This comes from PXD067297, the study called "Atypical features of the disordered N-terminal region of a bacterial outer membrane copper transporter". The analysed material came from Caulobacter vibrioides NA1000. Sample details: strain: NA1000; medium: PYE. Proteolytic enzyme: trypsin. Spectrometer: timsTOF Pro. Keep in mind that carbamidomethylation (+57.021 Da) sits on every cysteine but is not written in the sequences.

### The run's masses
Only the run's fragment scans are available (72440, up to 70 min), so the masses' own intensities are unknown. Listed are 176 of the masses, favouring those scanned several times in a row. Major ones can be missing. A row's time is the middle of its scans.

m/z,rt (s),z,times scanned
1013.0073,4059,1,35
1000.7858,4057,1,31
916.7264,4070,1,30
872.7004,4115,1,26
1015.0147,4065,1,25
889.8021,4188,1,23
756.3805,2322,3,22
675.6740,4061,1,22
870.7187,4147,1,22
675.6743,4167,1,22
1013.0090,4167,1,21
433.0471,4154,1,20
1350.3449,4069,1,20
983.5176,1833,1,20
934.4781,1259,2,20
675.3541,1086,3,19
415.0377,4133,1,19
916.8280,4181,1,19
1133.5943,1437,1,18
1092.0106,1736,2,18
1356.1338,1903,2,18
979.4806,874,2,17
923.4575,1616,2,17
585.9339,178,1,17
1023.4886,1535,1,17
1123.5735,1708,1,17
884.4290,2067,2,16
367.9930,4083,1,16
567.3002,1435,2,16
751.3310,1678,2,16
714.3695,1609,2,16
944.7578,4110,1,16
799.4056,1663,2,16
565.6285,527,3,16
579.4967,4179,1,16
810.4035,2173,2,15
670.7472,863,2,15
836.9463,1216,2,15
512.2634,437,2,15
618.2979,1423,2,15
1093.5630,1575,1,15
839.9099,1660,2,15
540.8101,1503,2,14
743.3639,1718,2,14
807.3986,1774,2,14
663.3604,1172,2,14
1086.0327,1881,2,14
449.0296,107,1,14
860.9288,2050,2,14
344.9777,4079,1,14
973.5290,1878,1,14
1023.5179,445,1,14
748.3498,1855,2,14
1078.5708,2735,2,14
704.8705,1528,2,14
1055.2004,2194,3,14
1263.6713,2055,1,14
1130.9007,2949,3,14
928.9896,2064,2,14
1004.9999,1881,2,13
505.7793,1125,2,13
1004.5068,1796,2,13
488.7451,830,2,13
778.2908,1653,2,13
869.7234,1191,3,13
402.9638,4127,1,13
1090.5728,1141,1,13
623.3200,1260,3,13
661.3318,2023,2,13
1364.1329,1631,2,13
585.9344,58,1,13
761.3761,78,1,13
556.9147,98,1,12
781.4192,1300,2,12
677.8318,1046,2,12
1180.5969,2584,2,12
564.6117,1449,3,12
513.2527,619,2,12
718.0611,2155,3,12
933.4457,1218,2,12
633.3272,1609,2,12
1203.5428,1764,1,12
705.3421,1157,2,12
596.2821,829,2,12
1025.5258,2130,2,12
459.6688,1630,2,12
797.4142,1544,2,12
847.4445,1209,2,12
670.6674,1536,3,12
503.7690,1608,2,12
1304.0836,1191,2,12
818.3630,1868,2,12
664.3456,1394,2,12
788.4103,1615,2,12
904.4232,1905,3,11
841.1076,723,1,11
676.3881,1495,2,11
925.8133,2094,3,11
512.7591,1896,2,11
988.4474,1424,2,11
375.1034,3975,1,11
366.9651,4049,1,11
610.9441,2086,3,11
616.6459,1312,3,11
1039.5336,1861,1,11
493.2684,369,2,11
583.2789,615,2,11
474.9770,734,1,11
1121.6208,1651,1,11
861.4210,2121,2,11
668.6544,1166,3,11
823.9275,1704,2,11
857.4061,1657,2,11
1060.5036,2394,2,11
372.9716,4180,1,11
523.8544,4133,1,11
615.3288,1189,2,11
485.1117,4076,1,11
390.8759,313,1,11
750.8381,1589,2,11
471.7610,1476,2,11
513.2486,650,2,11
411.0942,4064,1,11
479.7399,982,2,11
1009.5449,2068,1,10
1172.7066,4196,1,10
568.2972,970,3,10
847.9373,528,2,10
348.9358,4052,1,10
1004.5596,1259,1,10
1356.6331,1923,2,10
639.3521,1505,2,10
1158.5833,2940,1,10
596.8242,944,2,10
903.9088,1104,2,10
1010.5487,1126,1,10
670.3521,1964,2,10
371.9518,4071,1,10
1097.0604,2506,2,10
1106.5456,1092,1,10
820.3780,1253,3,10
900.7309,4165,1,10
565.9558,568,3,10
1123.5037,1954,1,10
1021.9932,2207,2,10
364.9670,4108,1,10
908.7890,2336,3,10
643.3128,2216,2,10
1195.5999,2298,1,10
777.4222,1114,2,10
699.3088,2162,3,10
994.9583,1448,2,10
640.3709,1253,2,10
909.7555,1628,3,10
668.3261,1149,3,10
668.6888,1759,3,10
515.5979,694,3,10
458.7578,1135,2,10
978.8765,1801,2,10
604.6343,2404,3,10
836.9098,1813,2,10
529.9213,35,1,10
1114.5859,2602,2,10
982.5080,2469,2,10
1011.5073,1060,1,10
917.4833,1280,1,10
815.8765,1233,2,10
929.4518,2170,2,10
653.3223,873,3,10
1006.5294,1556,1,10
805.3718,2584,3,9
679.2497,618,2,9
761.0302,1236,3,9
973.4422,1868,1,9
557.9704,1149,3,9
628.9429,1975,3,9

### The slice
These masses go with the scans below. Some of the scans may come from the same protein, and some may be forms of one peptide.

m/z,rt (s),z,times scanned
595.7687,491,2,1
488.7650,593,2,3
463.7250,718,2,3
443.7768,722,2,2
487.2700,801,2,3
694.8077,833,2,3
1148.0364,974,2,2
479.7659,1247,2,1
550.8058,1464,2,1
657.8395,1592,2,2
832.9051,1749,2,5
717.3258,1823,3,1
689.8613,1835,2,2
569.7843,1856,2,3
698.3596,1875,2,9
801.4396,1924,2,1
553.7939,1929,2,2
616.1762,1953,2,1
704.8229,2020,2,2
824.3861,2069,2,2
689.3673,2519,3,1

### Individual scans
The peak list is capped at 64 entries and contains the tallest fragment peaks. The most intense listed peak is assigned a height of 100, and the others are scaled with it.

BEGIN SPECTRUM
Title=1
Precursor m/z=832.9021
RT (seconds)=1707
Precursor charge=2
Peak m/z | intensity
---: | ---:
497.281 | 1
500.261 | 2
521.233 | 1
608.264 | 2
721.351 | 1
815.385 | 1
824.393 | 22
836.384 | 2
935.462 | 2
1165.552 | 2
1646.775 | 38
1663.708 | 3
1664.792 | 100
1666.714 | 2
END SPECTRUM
Match: QKGWETVDLSGGMEK, 0.90
Source protein: TonB-dependent receptor (CCNA_03227, A0A0H3CB54)
Fragment assignments: {"b4": 500.261, "y5": 521.233, "y6": 608.264, "y7": 721.351, "parent-NH3++": 824.393, "y8": 836.384, "y9": 935.462, "y11": 1165.552, "parent": 1664.792}

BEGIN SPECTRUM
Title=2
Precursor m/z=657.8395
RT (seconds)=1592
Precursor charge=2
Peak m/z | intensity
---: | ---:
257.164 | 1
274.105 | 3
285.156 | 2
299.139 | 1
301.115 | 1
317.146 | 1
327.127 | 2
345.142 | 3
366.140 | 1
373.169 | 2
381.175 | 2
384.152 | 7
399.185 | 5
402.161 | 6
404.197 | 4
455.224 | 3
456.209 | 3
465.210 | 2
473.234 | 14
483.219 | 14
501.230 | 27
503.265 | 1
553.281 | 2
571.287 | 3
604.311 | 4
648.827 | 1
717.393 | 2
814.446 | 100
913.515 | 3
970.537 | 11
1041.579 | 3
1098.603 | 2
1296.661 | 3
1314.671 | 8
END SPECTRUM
Match: TDGAGVPITVCPK, 0.99
Source protein: TonB-dependent receptor (CCNA_03227, A0A0H3CB54)
Fragment assignments: {"b3": 274.105, "int. GAGV": 285.156, "int. DGAG": 301.115, "a4": 317.146, "b4-H2O": 327.127, "b4": 345.142, "b5-H2O": 384.152, "b5": 402.161, "y3": 404.197, "a6": 473.234, "b6-H2O": 483.219, "b6": 501.230, "y4": 503.265, "int. PITVC": 571.287, "y5": 604.311, "parent-H2O++": 648.827, "y6": 717.393, "y7": 814.446, "y8": 913.515, "y9": 970.537, "y10": 1041.579, "y11": 1098.603, "parent": 1314.671}

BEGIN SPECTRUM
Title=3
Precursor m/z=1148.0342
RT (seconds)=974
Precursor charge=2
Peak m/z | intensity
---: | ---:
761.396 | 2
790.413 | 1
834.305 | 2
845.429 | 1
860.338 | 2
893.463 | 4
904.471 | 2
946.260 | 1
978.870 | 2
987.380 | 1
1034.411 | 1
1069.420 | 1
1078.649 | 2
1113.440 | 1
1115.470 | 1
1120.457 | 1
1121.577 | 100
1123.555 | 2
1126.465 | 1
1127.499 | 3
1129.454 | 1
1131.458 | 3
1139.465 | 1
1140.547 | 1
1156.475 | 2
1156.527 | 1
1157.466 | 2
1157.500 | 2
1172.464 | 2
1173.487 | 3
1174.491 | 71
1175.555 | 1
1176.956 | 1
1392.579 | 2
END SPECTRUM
Match: unknown

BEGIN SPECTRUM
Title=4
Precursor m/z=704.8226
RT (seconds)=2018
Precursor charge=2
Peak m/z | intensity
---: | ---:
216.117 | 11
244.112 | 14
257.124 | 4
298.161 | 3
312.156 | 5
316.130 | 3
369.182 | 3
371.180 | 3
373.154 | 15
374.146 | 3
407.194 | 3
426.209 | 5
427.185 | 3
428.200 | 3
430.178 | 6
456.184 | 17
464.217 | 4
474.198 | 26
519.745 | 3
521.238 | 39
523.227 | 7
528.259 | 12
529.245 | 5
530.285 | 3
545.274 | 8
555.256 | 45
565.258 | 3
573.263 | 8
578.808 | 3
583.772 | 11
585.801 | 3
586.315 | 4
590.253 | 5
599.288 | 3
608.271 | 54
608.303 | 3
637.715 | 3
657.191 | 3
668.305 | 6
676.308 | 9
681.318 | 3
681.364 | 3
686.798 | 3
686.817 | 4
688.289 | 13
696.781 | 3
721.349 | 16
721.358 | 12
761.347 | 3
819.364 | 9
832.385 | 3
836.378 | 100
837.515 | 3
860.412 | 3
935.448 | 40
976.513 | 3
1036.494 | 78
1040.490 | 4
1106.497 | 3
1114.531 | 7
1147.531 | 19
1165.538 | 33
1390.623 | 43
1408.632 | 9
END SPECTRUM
Compared with scan 1, this peptide measures about 256.16 Da lighter. Shared peaks include scan 1's y5, y6, y7, y8, y9 and y11.
Match: GWETVDLSGGMEK, 0.99
Source protein: TonB-dependent receptor (CCNA_03227, A0A0H3CB54)
Fragment assignments: {"a2": 216.117, "b2": 244.112, "int. WE": 316.130, "b3": 373.154, "y3": 407.194, "b4-H2O": 456.184, "y4": 464.217, "b4": 474.198, "y5": 521.238, "a5": 545.274, "b5-H2O": 555.256, "b5": 573.263, "y6-H2O": 590.253, "y6": 608.271, "y12++": 676.308, "b6": 688.289, "y7": 721.358, "y8-NH3": 819.364, "y8": 836.378, "y9": 935.448, "y10": 1036.494, "y11-H2O": 1147.531, "y11": 1165.538, "parent": 1408.632}

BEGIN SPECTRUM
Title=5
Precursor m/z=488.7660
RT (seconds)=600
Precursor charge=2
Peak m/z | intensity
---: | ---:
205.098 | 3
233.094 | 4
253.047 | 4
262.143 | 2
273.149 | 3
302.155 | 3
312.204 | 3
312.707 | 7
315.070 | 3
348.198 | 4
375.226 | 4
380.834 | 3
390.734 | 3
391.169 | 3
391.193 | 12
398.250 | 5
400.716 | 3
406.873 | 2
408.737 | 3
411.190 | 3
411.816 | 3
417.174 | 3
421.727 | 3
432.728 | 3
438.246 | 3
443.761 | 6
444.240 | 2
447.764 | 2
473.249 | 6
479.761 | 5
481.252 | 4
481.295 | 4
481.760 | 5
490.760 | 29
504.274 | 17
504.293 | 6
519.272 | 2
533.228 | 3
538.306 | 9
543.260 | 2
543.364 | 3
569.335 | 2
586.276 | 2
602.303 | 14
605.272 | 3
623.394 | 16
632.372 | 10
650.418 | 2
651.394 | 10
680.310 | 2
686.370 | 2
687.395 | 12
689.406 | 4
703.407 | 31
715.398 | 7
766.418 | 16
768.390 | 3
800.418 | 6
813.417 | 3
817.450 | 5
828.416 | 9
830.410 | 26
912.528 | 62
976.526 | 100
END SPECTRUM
Match: RLQM[Oxidation]GLDK, 0.90
Source protein: Enolase (eno, B8GW68)
Fragment assignments: {"y2": 262.143, "b4++": 273.149, "y3": 375.226, "b3": 398.250, "parent-H2O++": 479.761, "b5": 602.303, "b6-CH4SO": 651.394, "b6": 715.398, "b7": 830.410, "parent": 976.526}

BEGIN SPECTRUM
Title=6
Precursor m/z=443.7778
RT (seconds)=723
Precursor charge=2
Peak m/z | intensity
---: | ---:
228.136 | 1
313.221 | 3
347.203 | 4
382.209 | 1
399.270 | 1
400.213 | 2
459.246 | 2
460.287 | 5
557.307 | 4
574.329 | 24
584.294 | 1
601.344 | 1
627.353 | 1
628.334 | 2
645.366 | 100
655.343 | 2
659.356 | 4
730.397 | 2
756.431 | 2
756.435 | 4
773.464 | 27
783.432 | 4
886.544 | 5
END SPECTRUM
Match: LKANLTAR, 0.99
Source protein: TonB-dependent receptor (CCNA_03227, A0A0H3CB54)
Fragment assignments: {"int. NL": 228.136, "b3": 313.221, "y3": 347.203, "y4": 460.287, "y5-NH3": 557.307, "y5": 574.329, "y6-H2O": 627.353, "y6-NH3": 628.334, "y6": 645.366, "y7-NH3": 756.435, "y7": 773.464, "parent": 886.544}

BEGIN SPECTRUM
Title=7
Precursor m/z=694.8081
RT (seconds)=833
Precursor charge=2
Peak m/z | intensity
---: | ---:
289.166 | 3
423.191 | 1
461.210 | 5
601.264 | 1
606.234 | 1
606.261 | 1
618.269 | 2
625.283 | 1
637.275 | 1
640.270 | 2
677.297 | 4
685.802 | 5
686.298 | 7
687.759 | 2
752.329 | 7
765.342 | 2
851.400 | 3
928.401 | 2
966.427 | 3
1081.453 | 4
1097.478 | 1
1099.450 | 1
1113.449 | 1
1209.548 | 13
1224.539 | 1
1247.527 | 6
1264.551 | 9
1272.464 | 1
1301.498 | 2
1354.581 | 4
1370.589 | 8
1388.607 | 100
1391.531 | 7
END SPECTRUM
Match: no reliable match

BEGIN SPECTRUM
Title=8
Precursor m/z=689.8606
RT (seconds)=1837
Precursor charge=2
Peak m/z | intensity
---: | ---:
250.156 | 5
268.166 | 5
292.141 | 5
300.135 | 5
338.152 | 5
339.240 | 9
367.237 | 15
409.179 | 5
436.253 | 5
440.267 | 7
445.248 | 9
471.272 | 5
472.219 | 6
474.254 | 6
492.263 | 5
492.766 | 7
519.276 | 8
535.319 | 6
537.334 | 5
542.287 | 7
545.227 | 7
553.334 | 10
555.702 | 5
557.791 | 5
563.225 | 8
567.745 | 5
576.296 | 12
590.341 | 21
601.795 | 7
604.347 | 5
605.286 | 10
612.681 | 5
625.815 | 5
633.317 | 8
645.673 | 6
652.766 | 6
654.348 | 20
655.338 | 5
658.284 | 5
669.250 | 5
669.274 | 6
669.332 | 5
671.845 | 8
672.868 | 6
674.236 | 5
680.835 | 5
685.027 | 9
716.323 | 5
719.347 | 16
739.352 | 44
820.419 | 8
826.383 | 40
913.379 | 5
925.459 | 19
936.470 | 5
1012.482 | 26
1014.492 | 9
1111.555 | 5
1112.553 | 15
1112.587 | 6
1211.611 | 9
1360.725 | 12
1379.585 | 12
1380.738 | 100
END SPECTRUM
Match: APVVSVSYMGAAAR, 0.99
Source protein: DNA polymerase I (polA, A0A0H3CCK5)
Fragment assignments: {"b3-H2O": 250.156, "b3": 268.166, "a4": 339.240, "b4": 367.237, "b5-H2O": 436.253, "y5": 445.248, "b6-H2O": 535.319, "b6": 553.334, "y6": 576.296, "y13++": 654.348, "y7": 739.352, "y8": 826.383, "y9": 925.459, "y10": 1012.482, "y11": 1111.555}

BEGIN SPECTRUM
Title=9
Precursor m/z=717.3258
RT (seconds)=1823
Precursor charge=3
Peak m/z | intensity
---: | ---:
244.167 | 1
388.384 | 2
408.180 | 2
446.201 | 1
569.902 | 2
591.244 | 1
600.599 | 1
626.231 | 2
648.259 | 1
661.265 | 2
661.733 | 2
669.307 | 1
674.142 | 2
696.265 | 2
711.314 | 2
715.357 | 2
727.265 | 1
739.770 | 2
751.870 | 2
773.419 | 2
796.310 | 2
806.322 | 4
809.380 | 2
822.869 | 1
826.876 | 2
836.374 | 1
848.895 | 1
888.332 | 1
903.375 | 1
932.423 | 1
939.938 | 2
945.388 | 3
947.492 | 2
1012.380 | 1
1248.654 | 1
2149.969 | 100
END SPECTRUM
Match: GSAGYPDGPQAPDGTSLPVTPK with a calcium ion in place of two protons (+37.947 Da) (unlocalised), 0.40; else another sequence or form, 0.60
Source protein: TonB-dependent receptor (CCNA_03227, A0A0H3CB54), if the peptide is right
Fragment assignments: {"y2": 244.167, "b7": 648.259, "y20+++": 669.307, "parent-H2O+++": 711.314, "y15++": 751.870, "y16++": 809.380, "y17-H2O++": 848.895, "parent": 2149.969}

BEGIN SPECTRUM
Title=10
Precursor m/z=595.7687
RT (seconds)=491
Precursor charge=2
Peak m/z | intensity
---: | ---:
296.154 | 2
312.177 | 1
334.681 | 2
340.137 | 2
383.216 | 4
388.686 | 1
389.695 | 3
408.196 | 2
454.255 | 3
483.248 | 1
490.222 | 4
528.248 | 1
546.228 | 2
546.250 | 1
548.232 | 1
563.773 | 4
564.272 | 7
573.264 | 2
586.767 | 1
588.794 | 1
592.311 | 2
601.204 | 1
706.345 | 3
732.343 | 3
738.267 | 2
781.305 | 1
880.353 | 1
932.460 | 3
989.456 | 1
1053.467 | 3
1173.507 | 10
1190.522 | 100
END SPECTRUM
Match: HGYTSVM[Oxidation]SHR, 0.90
Source protein: Enolase (eno, B8GW68)
Fragment assignments: {"y2": 312.177, "b3-H2O": 340.137, "y7-H2O++": 408.196, "y8-NH3++": 490.222, "b5": 546.228, "parent-CH4SO++": 563.773, "parent-H2O++": 586.767, "y6": 732.343, "y8-CH4SO": 932.460, "y9": 1053.467}

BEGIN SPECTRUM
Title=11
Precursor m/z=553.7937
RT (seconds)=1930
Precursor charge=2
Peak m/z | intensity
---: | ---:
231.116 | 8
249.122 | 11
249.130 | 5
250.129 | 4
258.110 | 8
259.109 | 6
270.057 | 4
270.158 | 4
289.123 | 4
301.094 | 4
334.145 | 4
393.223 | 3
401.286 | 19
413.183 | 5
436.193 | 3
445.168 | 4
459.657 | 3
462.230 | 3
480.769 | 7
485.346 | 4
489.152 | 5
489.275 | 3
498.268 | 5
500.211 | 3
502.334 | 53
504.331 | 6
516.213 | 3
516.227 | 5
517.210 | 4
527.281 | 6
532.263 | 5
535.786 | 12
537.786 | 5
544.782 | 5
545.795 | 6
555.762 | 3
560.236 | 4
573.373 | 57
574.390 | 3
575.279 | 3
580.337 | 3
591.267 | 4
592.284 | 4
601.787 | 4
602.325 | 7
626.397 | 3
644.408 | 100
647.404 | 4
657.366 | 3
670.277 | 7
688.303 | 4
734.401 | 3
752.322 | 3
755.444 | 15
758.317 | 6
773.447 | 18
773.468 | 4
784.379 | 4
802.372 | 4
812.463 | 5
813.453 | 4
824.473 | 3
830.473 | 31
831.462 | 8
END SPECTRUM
Match: EFGEAATILR, 0.99
Source protein: Oligosaccharide translocase/flippase (CCNA_00467, A0A0H3C5Y2)
Fragment assignments: {"a2": 249.122, "int. GEA": 258.110, "b2-H2O": 259.109, "y3": 401.286, "b4-H2O": 445.168, "y9++": 489.275, "y4": 502.334, "b5-H2O": 516.213, "y5": 573.373, "y6-H2O": 626.397, "y6": 644.408, "y7-H2O": 755.444, "y7": 773.447, "y8-H2O": 812.463, "y8-NH3": 813.453, "y8": 830.473}

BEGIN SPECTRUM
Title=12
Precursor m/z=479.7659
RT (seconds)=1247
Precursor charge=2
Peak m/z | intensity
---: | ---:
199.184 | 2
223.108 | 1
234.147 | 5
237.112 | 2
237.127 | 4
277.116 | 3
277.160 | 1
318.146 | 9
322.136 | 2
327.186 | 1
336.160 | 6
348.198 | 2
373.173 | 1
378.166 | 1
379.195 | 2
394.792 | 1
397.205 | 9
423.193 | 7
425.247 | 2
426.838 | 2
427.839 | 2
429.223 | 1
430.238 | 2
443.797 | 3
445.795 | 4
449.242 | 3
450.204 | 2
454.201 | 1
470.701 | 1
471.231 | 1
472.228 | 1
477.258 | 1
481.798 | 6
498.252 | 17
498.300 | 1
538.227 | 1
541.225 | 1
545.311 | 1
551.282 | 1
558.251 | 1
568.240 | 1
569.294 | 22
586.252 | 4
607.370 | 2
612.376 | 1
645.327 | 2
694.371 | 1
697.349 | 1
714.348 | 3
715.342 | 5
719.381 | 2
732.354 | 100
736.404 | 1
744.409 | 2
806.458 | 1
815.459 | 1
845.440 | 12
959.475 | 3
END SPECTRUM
Match: LIYATYSK, 0.99
Source protein: TonB-dependent receptor (CCNA_03227, A0A0H3CB54)
Fragment assignments: {"a2": 199.184, "y2": 234.147, "y3-H2O": 379.195, "y3": 397.205, "int. IYAT": 449.242, "y4": 498.252, "y5-H2O": 551.282, "y5": 569.294, "y6-H2O": 714.348, "y6-NH3": 715.342, "y6": 732.354, "y7": 845.440}

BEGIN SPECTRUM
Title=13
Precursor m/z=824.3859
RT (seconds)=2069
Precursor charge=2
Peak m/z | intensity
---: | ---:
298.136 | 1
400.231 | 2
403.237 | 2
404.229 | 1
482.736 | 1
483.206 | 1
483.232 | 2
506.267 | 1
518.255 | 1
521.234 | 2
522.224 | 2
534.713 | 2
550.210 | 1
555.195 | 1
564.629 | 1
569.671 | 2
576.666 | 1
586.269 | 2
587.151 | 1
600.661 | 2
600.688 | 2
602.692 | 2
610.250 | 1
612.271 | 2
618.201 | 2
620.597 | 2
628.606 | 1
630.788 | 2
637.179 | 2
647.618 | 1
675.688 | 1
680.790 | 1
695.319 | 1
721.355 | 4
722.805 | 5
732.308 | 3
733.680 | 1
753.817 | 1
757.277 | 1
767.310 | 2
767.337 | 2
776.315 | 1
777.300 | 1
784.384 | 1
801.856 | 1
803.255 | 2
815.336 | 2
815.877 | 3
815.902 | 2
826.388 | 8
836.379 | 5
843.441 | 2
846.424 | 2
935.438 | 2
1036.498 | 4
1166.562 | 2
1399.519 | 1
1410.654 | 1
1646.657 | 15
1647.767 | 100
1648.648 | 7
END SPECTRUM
Against scan 1, the neutral mass is about 17.03 Da lighter. Shared peaks include that scan's y5, y7 and y8. Moved by the same mass: that scan's b4 to 483.232.
Match: [Gln->pyro-Glu]-QKGWETVDLSGGMEK, 0.90
Source protein: TonB-dependent receptor (CCNA_03227, A0A0H3CB54)
Fragment assignments: {"b4": 483.232, "y5": 521.234, "b5": 612.271, "b6-H2O": 695.319, "y7": 721.355, "parent-NH3++": 815.877, "y8": 836.379, "y9": 935.438, "y10": 1036.498, "b11-H2O": 1166.562, "parent": 1647.767}

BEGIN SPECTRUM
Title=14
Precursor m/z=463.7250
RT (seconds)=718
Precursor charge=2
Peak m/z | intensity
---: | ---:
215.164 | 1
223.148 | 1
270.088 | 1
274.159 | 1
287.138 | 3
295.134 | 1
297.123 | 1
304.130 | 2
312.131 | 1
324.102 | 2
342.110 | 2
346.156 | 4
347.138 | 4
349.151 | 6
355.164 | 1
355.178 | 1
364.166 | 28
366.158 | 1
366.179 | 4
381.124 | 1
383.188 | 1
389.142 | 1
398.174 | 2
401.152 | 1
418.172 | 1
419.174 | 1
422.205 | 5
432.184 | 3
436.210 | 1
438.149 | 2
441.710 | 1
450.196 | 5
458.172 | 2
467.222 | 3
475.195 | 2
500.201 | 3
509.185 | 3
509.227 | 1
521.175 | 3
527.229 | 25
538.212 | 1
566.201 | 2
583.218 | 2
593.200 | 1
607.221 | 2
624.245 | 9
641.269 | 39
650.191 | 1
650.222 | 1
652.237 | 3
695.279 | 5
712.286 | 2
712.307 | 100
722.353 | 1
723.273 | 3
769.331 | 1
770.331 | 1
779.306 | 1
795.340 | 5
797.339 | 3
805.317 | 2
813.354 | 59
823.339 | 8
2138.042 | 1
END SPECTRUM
Match: LTANYCGK, 0.99
Source protein: TonB-dependent receptor (CCNA_03227, A0A0H3CB54)
Fragment assignments: {"int. YC": 324.102, "y3-H2O": 346.156, "y3-NH3": 347.138, "int. ANY": 349.151, "y3": 364.166, "int. YCG": 381.124, "b4-NH3": 383.188, "y7-H2O++": 398.174, "int. TANY": 450.196, "y4": 527.229, "y5-NH3": 624.245, "y5": 641.269, "y6-NH3": 695.279, "y6": 712.307, "y7-H2O": 795.340, "y7": 813.354}

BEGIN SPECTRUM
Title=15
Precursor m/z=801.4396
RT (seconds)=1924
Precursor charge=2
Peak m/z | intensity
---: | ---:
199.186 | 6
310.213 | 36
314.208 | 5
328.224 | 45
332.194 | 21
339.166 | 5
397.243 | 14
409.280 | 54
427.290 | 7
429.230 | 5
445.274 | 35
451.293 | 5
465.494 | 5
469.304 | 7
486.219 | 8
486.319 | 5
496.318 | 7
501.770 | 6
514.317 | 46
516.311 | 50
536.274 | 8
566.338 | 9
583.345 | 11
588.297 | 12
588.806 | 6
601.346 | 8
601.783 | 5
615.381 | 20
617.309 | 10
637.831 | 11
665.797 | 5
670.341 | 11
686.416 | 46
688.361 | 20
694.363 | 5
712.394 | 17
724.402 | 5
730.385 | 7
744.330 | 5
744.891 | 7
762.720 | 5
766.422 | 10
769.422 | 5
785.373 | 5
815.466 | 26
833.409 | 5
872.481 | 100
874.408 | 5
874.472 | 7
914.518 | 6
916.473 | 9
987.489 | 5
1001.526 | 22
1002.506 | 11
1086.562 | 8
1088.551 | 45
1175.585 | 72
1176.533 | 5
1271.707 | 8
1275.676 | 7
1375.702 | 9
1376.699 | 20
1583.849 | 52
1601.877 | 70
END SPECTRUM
Match: LITVSSEGEAVALNAK, 0.99
Source protein: Beta-barrel assembly machine (BAM) protein BamB (bamB, A0A0H3C8T6)
Fragment assignments: {"b3-H2O": 310.213, "int. ITV": 314.208, "b3": 328.224, "y3": 332.194, "b4-H2O": 409.280, "b4": 427.290, "y4": 445.274, "b5-H2O": 496.318, "b5": 514.317, "y5": 516.311, "y11-NH3++": 536.274, "b6-H2O": 583.345, "y12++": 588.297, "b6": 601.346, "y6": 615.381, "y13++": 637.831, "y7": 686.416, "y14++": 688.361, "b7-H2O": 712.394, "b7": 730.385, "y15++": 744.891, "b8-H2O": 769.422, "y8": 815.466, "y9": 872.481, "b9": 916.473, "b10": 987.489, "y10": 1001.526, "b11": 1086.562, "y11": 1088.551, "y12": 1175.585, "y14": 1375.702, "parent": 1601.877}

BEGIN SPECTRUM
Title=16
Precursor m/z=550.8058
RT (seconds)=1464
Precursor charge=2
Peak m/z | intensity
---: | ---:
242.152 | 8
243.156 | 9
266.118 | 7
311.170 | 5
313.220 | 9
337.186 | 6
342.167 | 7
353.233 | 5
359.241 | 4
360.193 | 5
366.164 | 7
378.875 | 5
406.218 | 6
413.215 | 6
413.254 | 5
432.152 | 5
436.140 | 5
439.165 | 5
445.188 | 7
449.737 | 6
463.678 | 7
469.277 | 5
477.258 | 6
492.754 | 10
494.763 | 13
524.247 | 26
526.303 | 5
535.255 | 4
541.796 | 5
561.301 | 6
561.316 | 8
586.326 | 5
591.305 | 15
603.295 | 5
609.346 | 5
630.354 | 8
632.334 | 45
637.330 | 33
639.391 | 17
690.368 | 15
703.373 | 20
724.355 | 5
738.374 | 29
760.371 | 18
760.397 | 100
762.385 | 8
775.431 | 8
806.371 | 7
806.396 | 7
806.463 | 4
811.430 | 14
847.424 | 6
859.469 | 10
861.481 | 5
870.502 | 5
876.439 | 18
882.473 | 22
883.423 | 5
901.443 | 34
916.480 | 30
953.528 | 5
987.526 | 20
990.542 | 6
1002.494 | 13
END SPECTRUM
Match: IAGVGAASDALR, 0.99
Source protein: MerR-family transcriptional regulator (CCNA_02822, A0A0H3CAT0)
Fragment assignments: {"b3": 242.152, "y3": 359.241, "y10-H2O++": 449.737, "b6": 469.277, "parent-H2O++": 541.796, "y5": 561.301, "y6": 632.334, "y7": 703.373, "b9-H2O": 724.355, "y8": 760.397, "y9": 859.469, "y10": 916.480, "y11": 987.526}

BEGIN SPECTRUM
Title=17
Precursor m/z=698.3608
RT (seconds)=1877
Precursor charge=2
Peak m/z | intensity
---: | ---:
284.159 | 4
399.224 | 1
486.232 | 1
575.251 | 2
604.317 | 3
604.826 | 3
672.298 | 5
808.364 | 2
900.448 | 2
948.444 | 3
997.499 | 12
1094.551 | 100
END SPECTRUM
Match: STLPPYQSDFLK, 0.45; else STLPPYQADYLK, 0.45
Fragment assignments, assuming the first: {"b3-H2O": 284.159, "b4": 399.224, "int. PPYQ": 486.232, "y10++": 604.317, "y7": 900.448, "y8": 997.499, "y9": 1094.551}

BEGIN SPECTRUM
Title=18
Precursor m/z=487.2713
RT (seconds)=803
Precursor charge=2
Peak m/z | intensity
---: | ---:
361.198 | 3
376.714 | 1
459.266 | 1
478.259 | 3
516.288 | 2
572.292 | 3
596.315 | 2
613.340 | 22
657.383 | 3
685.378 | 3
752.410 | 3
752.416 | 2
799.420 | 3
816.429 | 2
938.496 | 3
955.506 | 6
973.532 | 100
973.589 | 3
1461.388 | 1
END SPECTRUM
Match: GFRPGGINR, 0.99
Source protein: TonB-dependent receptor (CCNA_03227, A0A0H3CB54)
Fragment assignments: {"b3": 361.198, "y7-NH3++": 376.714, "y4": 459.266, "parent-H2O++": 478.259, "y5": 516.288, "b6": 572.292, "y6-NH3": 596.315, "y6": 613.340, "a7": 657.383, "b7": 685.378, "y7-NH3": 752.416, "b8": 799.420, "parent": 973.532}

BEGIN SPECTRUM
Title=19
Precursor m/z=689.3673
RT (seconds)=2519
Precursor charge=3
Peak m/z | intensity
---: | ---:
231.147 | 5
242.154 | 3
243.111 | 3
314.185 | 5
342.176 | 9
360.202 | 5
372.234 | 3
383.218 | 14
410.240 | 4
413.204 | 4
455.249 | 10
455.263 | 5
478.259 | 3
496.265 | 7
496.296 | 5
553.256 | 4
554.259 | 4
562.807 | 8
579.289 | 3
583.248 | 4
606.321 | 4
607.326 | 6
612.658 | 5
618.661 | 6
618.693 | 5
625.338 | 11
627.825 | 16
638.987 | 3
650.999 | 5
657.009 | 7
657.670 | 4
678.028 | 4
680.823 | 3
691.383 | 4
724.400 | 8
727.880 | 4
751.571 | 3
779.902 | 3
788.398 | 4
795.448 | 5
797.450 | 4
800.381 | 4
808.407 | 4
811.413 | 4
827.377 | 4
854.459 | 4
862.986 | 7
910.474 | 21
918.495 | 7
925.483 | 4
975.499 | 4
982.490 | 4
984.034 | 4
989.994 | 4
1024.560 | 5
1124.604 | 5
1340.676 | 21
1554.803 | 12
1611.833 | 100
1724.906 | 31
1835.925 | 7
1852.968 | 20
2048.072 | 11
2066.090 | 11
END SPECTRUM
Match: VNQIGTLSETIDAVELAHR, 0.99
Source protein: Enolase (eno, B8GW68)
Fragment assignments: {"a3": 314.185, "b3": 342.176, "y3": 383.218, "b4": 455.263, "y4": 496.296, "y10++": 562.807, "y5-H2O": 607.326, "y5": 625.338, "y6": 724.400, "y7": 795.448, "y16-NH3++": 854.459, "y8": 910.474, "y18-NH3++": 975.499, "y10": 1124.604, "y12": 1340.676, "y14": 1554.803, "y15": 1611.833, "y16": 1724.906, "y17-NH3": 1835.925, "y17": 1852.968, "parent": 2066.090}

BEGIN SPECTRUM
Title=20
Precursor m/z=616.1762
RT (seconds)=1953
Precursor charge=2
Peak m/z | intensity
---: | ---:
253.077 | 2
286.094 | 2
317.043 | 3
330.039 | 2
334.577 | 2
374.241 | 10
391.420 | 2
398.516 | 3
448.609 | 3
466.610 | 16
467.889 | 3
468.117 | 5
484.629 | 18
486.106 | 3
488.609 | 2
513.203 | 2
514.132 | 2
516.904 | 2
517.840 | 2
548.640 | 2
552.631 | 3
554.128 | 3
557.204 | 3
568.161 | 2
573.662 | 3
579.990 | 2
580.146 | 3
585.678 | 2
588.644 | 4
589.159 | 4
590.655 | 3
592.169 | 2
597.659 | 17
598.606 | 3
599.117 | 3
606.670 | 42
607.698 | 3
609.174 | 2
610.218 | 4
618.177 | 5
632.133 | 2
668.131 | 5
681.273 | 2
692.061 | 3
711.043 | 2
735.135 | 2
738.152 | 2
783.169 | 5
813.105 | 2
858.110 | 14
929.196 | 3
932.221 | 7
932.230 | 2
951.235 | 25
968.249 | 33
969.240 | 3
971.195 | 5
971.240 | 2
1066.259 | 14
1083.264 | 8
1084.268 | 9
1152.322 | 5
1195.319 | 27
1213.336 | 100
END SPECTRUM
Match: none found

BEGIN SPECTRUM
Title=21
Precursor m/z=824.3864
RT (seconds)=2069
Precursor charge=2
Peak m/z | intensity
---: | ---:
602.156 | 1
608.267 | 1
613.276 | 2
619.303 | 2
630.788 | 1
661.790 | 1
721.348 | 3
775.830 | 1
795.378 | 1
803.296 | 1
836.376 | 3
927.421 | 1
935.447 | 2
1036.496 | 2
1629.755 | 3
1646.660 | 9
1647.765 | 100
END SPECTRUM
Same precursor as scan 13 and at about the same time. The peaks in common include that scan's y7, y8, y9 and y10.
Match: [Gln->pyro-Glu]-QKGWETVDLSGGMEK, 0.90
Source protein: TonB-dependent receptor (CCNA_03227, A0A0H3CB54)
Fragment assignments: {"y6": 608.267, "y7": 721.348, "y8": 836.376, "b8": 927.421, "y9": 935.447, "y10": 1036.496, "parent": 1647.765}

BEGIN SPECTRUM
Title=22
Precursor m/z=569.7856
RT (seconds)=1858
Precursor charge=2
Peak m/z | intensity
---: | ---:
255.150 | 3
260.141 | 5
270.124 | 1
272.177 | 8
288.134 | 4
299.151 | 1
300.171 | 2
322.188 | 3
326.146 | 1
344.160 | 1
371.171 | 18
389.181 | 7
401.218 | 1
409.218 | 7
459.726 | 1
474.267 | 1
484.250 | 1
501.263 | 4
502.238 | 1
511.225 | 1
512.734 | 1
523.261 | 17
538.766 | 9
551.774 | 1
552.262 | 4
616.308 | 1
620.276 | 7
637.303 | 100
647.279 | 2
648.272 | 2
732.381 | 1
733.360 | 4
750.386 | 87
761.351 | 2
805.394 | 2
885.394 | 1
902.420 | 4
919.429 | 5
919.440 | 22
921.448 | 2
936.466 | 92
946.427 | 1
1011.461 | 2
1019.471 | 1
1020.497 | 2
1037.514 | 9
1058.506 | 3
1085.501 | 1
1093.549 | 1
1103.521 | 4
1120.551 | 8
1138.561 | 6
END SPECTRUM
Match: TTWLNNSFR, 0.99
Source protein: TonB-dependent receptor (CCNA_03227, A0A0H3CB54)
Fragment assignments: {"int. TW-CO": 260.141, "int. TW-H2O": 270.124, "int. WL-CO": 272.177, "int. TW": 288.134, "int. WL": 300.171, "y2": 322.188, "b3-H2O": 371.171, "b3": 389.181, "int. TWL": 401.218, "y3": 409.218, "b4-H2O": 484.250, "y4": 523.261, "b5": 616.308, "y5-NH3": 620.276, "y5": 637.303, "y6-H2O": 732.381, "y6-NH3": 733.360, "y6": 750.386, "y7-NH3": 919.440, "y7": 936.466, "y8": 1037.514, "parent": 1138.561}

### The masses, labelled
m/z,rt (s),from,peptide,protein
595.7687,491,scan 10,HGYTSVM[Oxidation]SHR,eno
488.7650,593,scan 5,RLQM[Oxidation]GLDK,eno
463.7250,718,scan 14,LTANYCGK,TonB-dependent receptor (A0A0H3CB54)
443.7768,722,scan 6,LKANLTAR,TonB-dependent receptor (A0A0H3CB54)
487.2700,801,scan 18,GFRPGGINR,TonB-dependent receptor (A0A0H3CB54)
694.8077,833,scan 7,unknown,-
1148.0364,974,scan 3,unknown,-
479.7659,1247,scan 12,LIYATYSK,TonB-dependent receptor (A0A0H3CB54)
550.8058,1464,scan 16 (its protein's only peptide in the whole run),IAGVGAASDALR,MerR-family transcriptional regulator (A0A0H3CAT0) (rests on one peptide)
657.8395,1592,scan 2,TDGAGVPITVCPK,TonB-dependent receptor (A0A0H3CB54)
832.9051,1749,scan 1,QKGWETVDLSGGMEK,TonB-dependent receptor (A0A0H3CB54)
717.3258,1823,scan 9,GSAGYPDGPQAPDGTSLPVTPK + a calcium ion in place of two protons (+37.947 Da) (site open) (only a guess),"TonB-dependent receptor (A0A0H3CB54), if the peptide is right"
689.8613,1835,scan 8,APVVSVSYMGAAAR,polA
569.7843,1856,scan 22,TTWLNNSFR,TonB-dependent receptor (A0A0H3CB54)
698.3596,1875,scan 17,STLPPYQSDFLK (only a guess),-
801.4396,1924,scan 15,LITVSSEGEAVALNAK,bamB
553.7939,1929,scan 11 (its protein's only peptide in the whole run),EFGEAATILR,Oligosaccharide translocase/flippase (A0A0H3C5Y2) (rests on one peptide)
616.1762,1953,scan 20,unknown,-
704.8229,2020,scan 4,GWETVDLSGGMEK,TonB-dependent receptor (A0A0H3CB54)
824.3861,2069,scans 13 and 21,[Gln->pyro-Glu]-QKGWETVDLSGGMEK,TonB-dependent receptor (A0A0H3CB54)
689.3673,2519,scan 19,VNQIGTLSETIDAVELAHR,eno

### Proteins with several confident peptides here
- Scans 1, 2, 4, 6, 12, 13, 14, 18, 21 and 22: 8 peptides of TonB-dependent receptor (CCNA_03227, A0A0H3CB54). These scans cover residues 536-552, 573-581, 643-663, 686-693 and 730-744 of its 796 residues. Scan 9 may belong here too.
- Scans 5, 10 and 19: 3 peptides of Enolase (eno, B8GW68). These scans cover residues 321-328 and 338-366 of its 426 residues.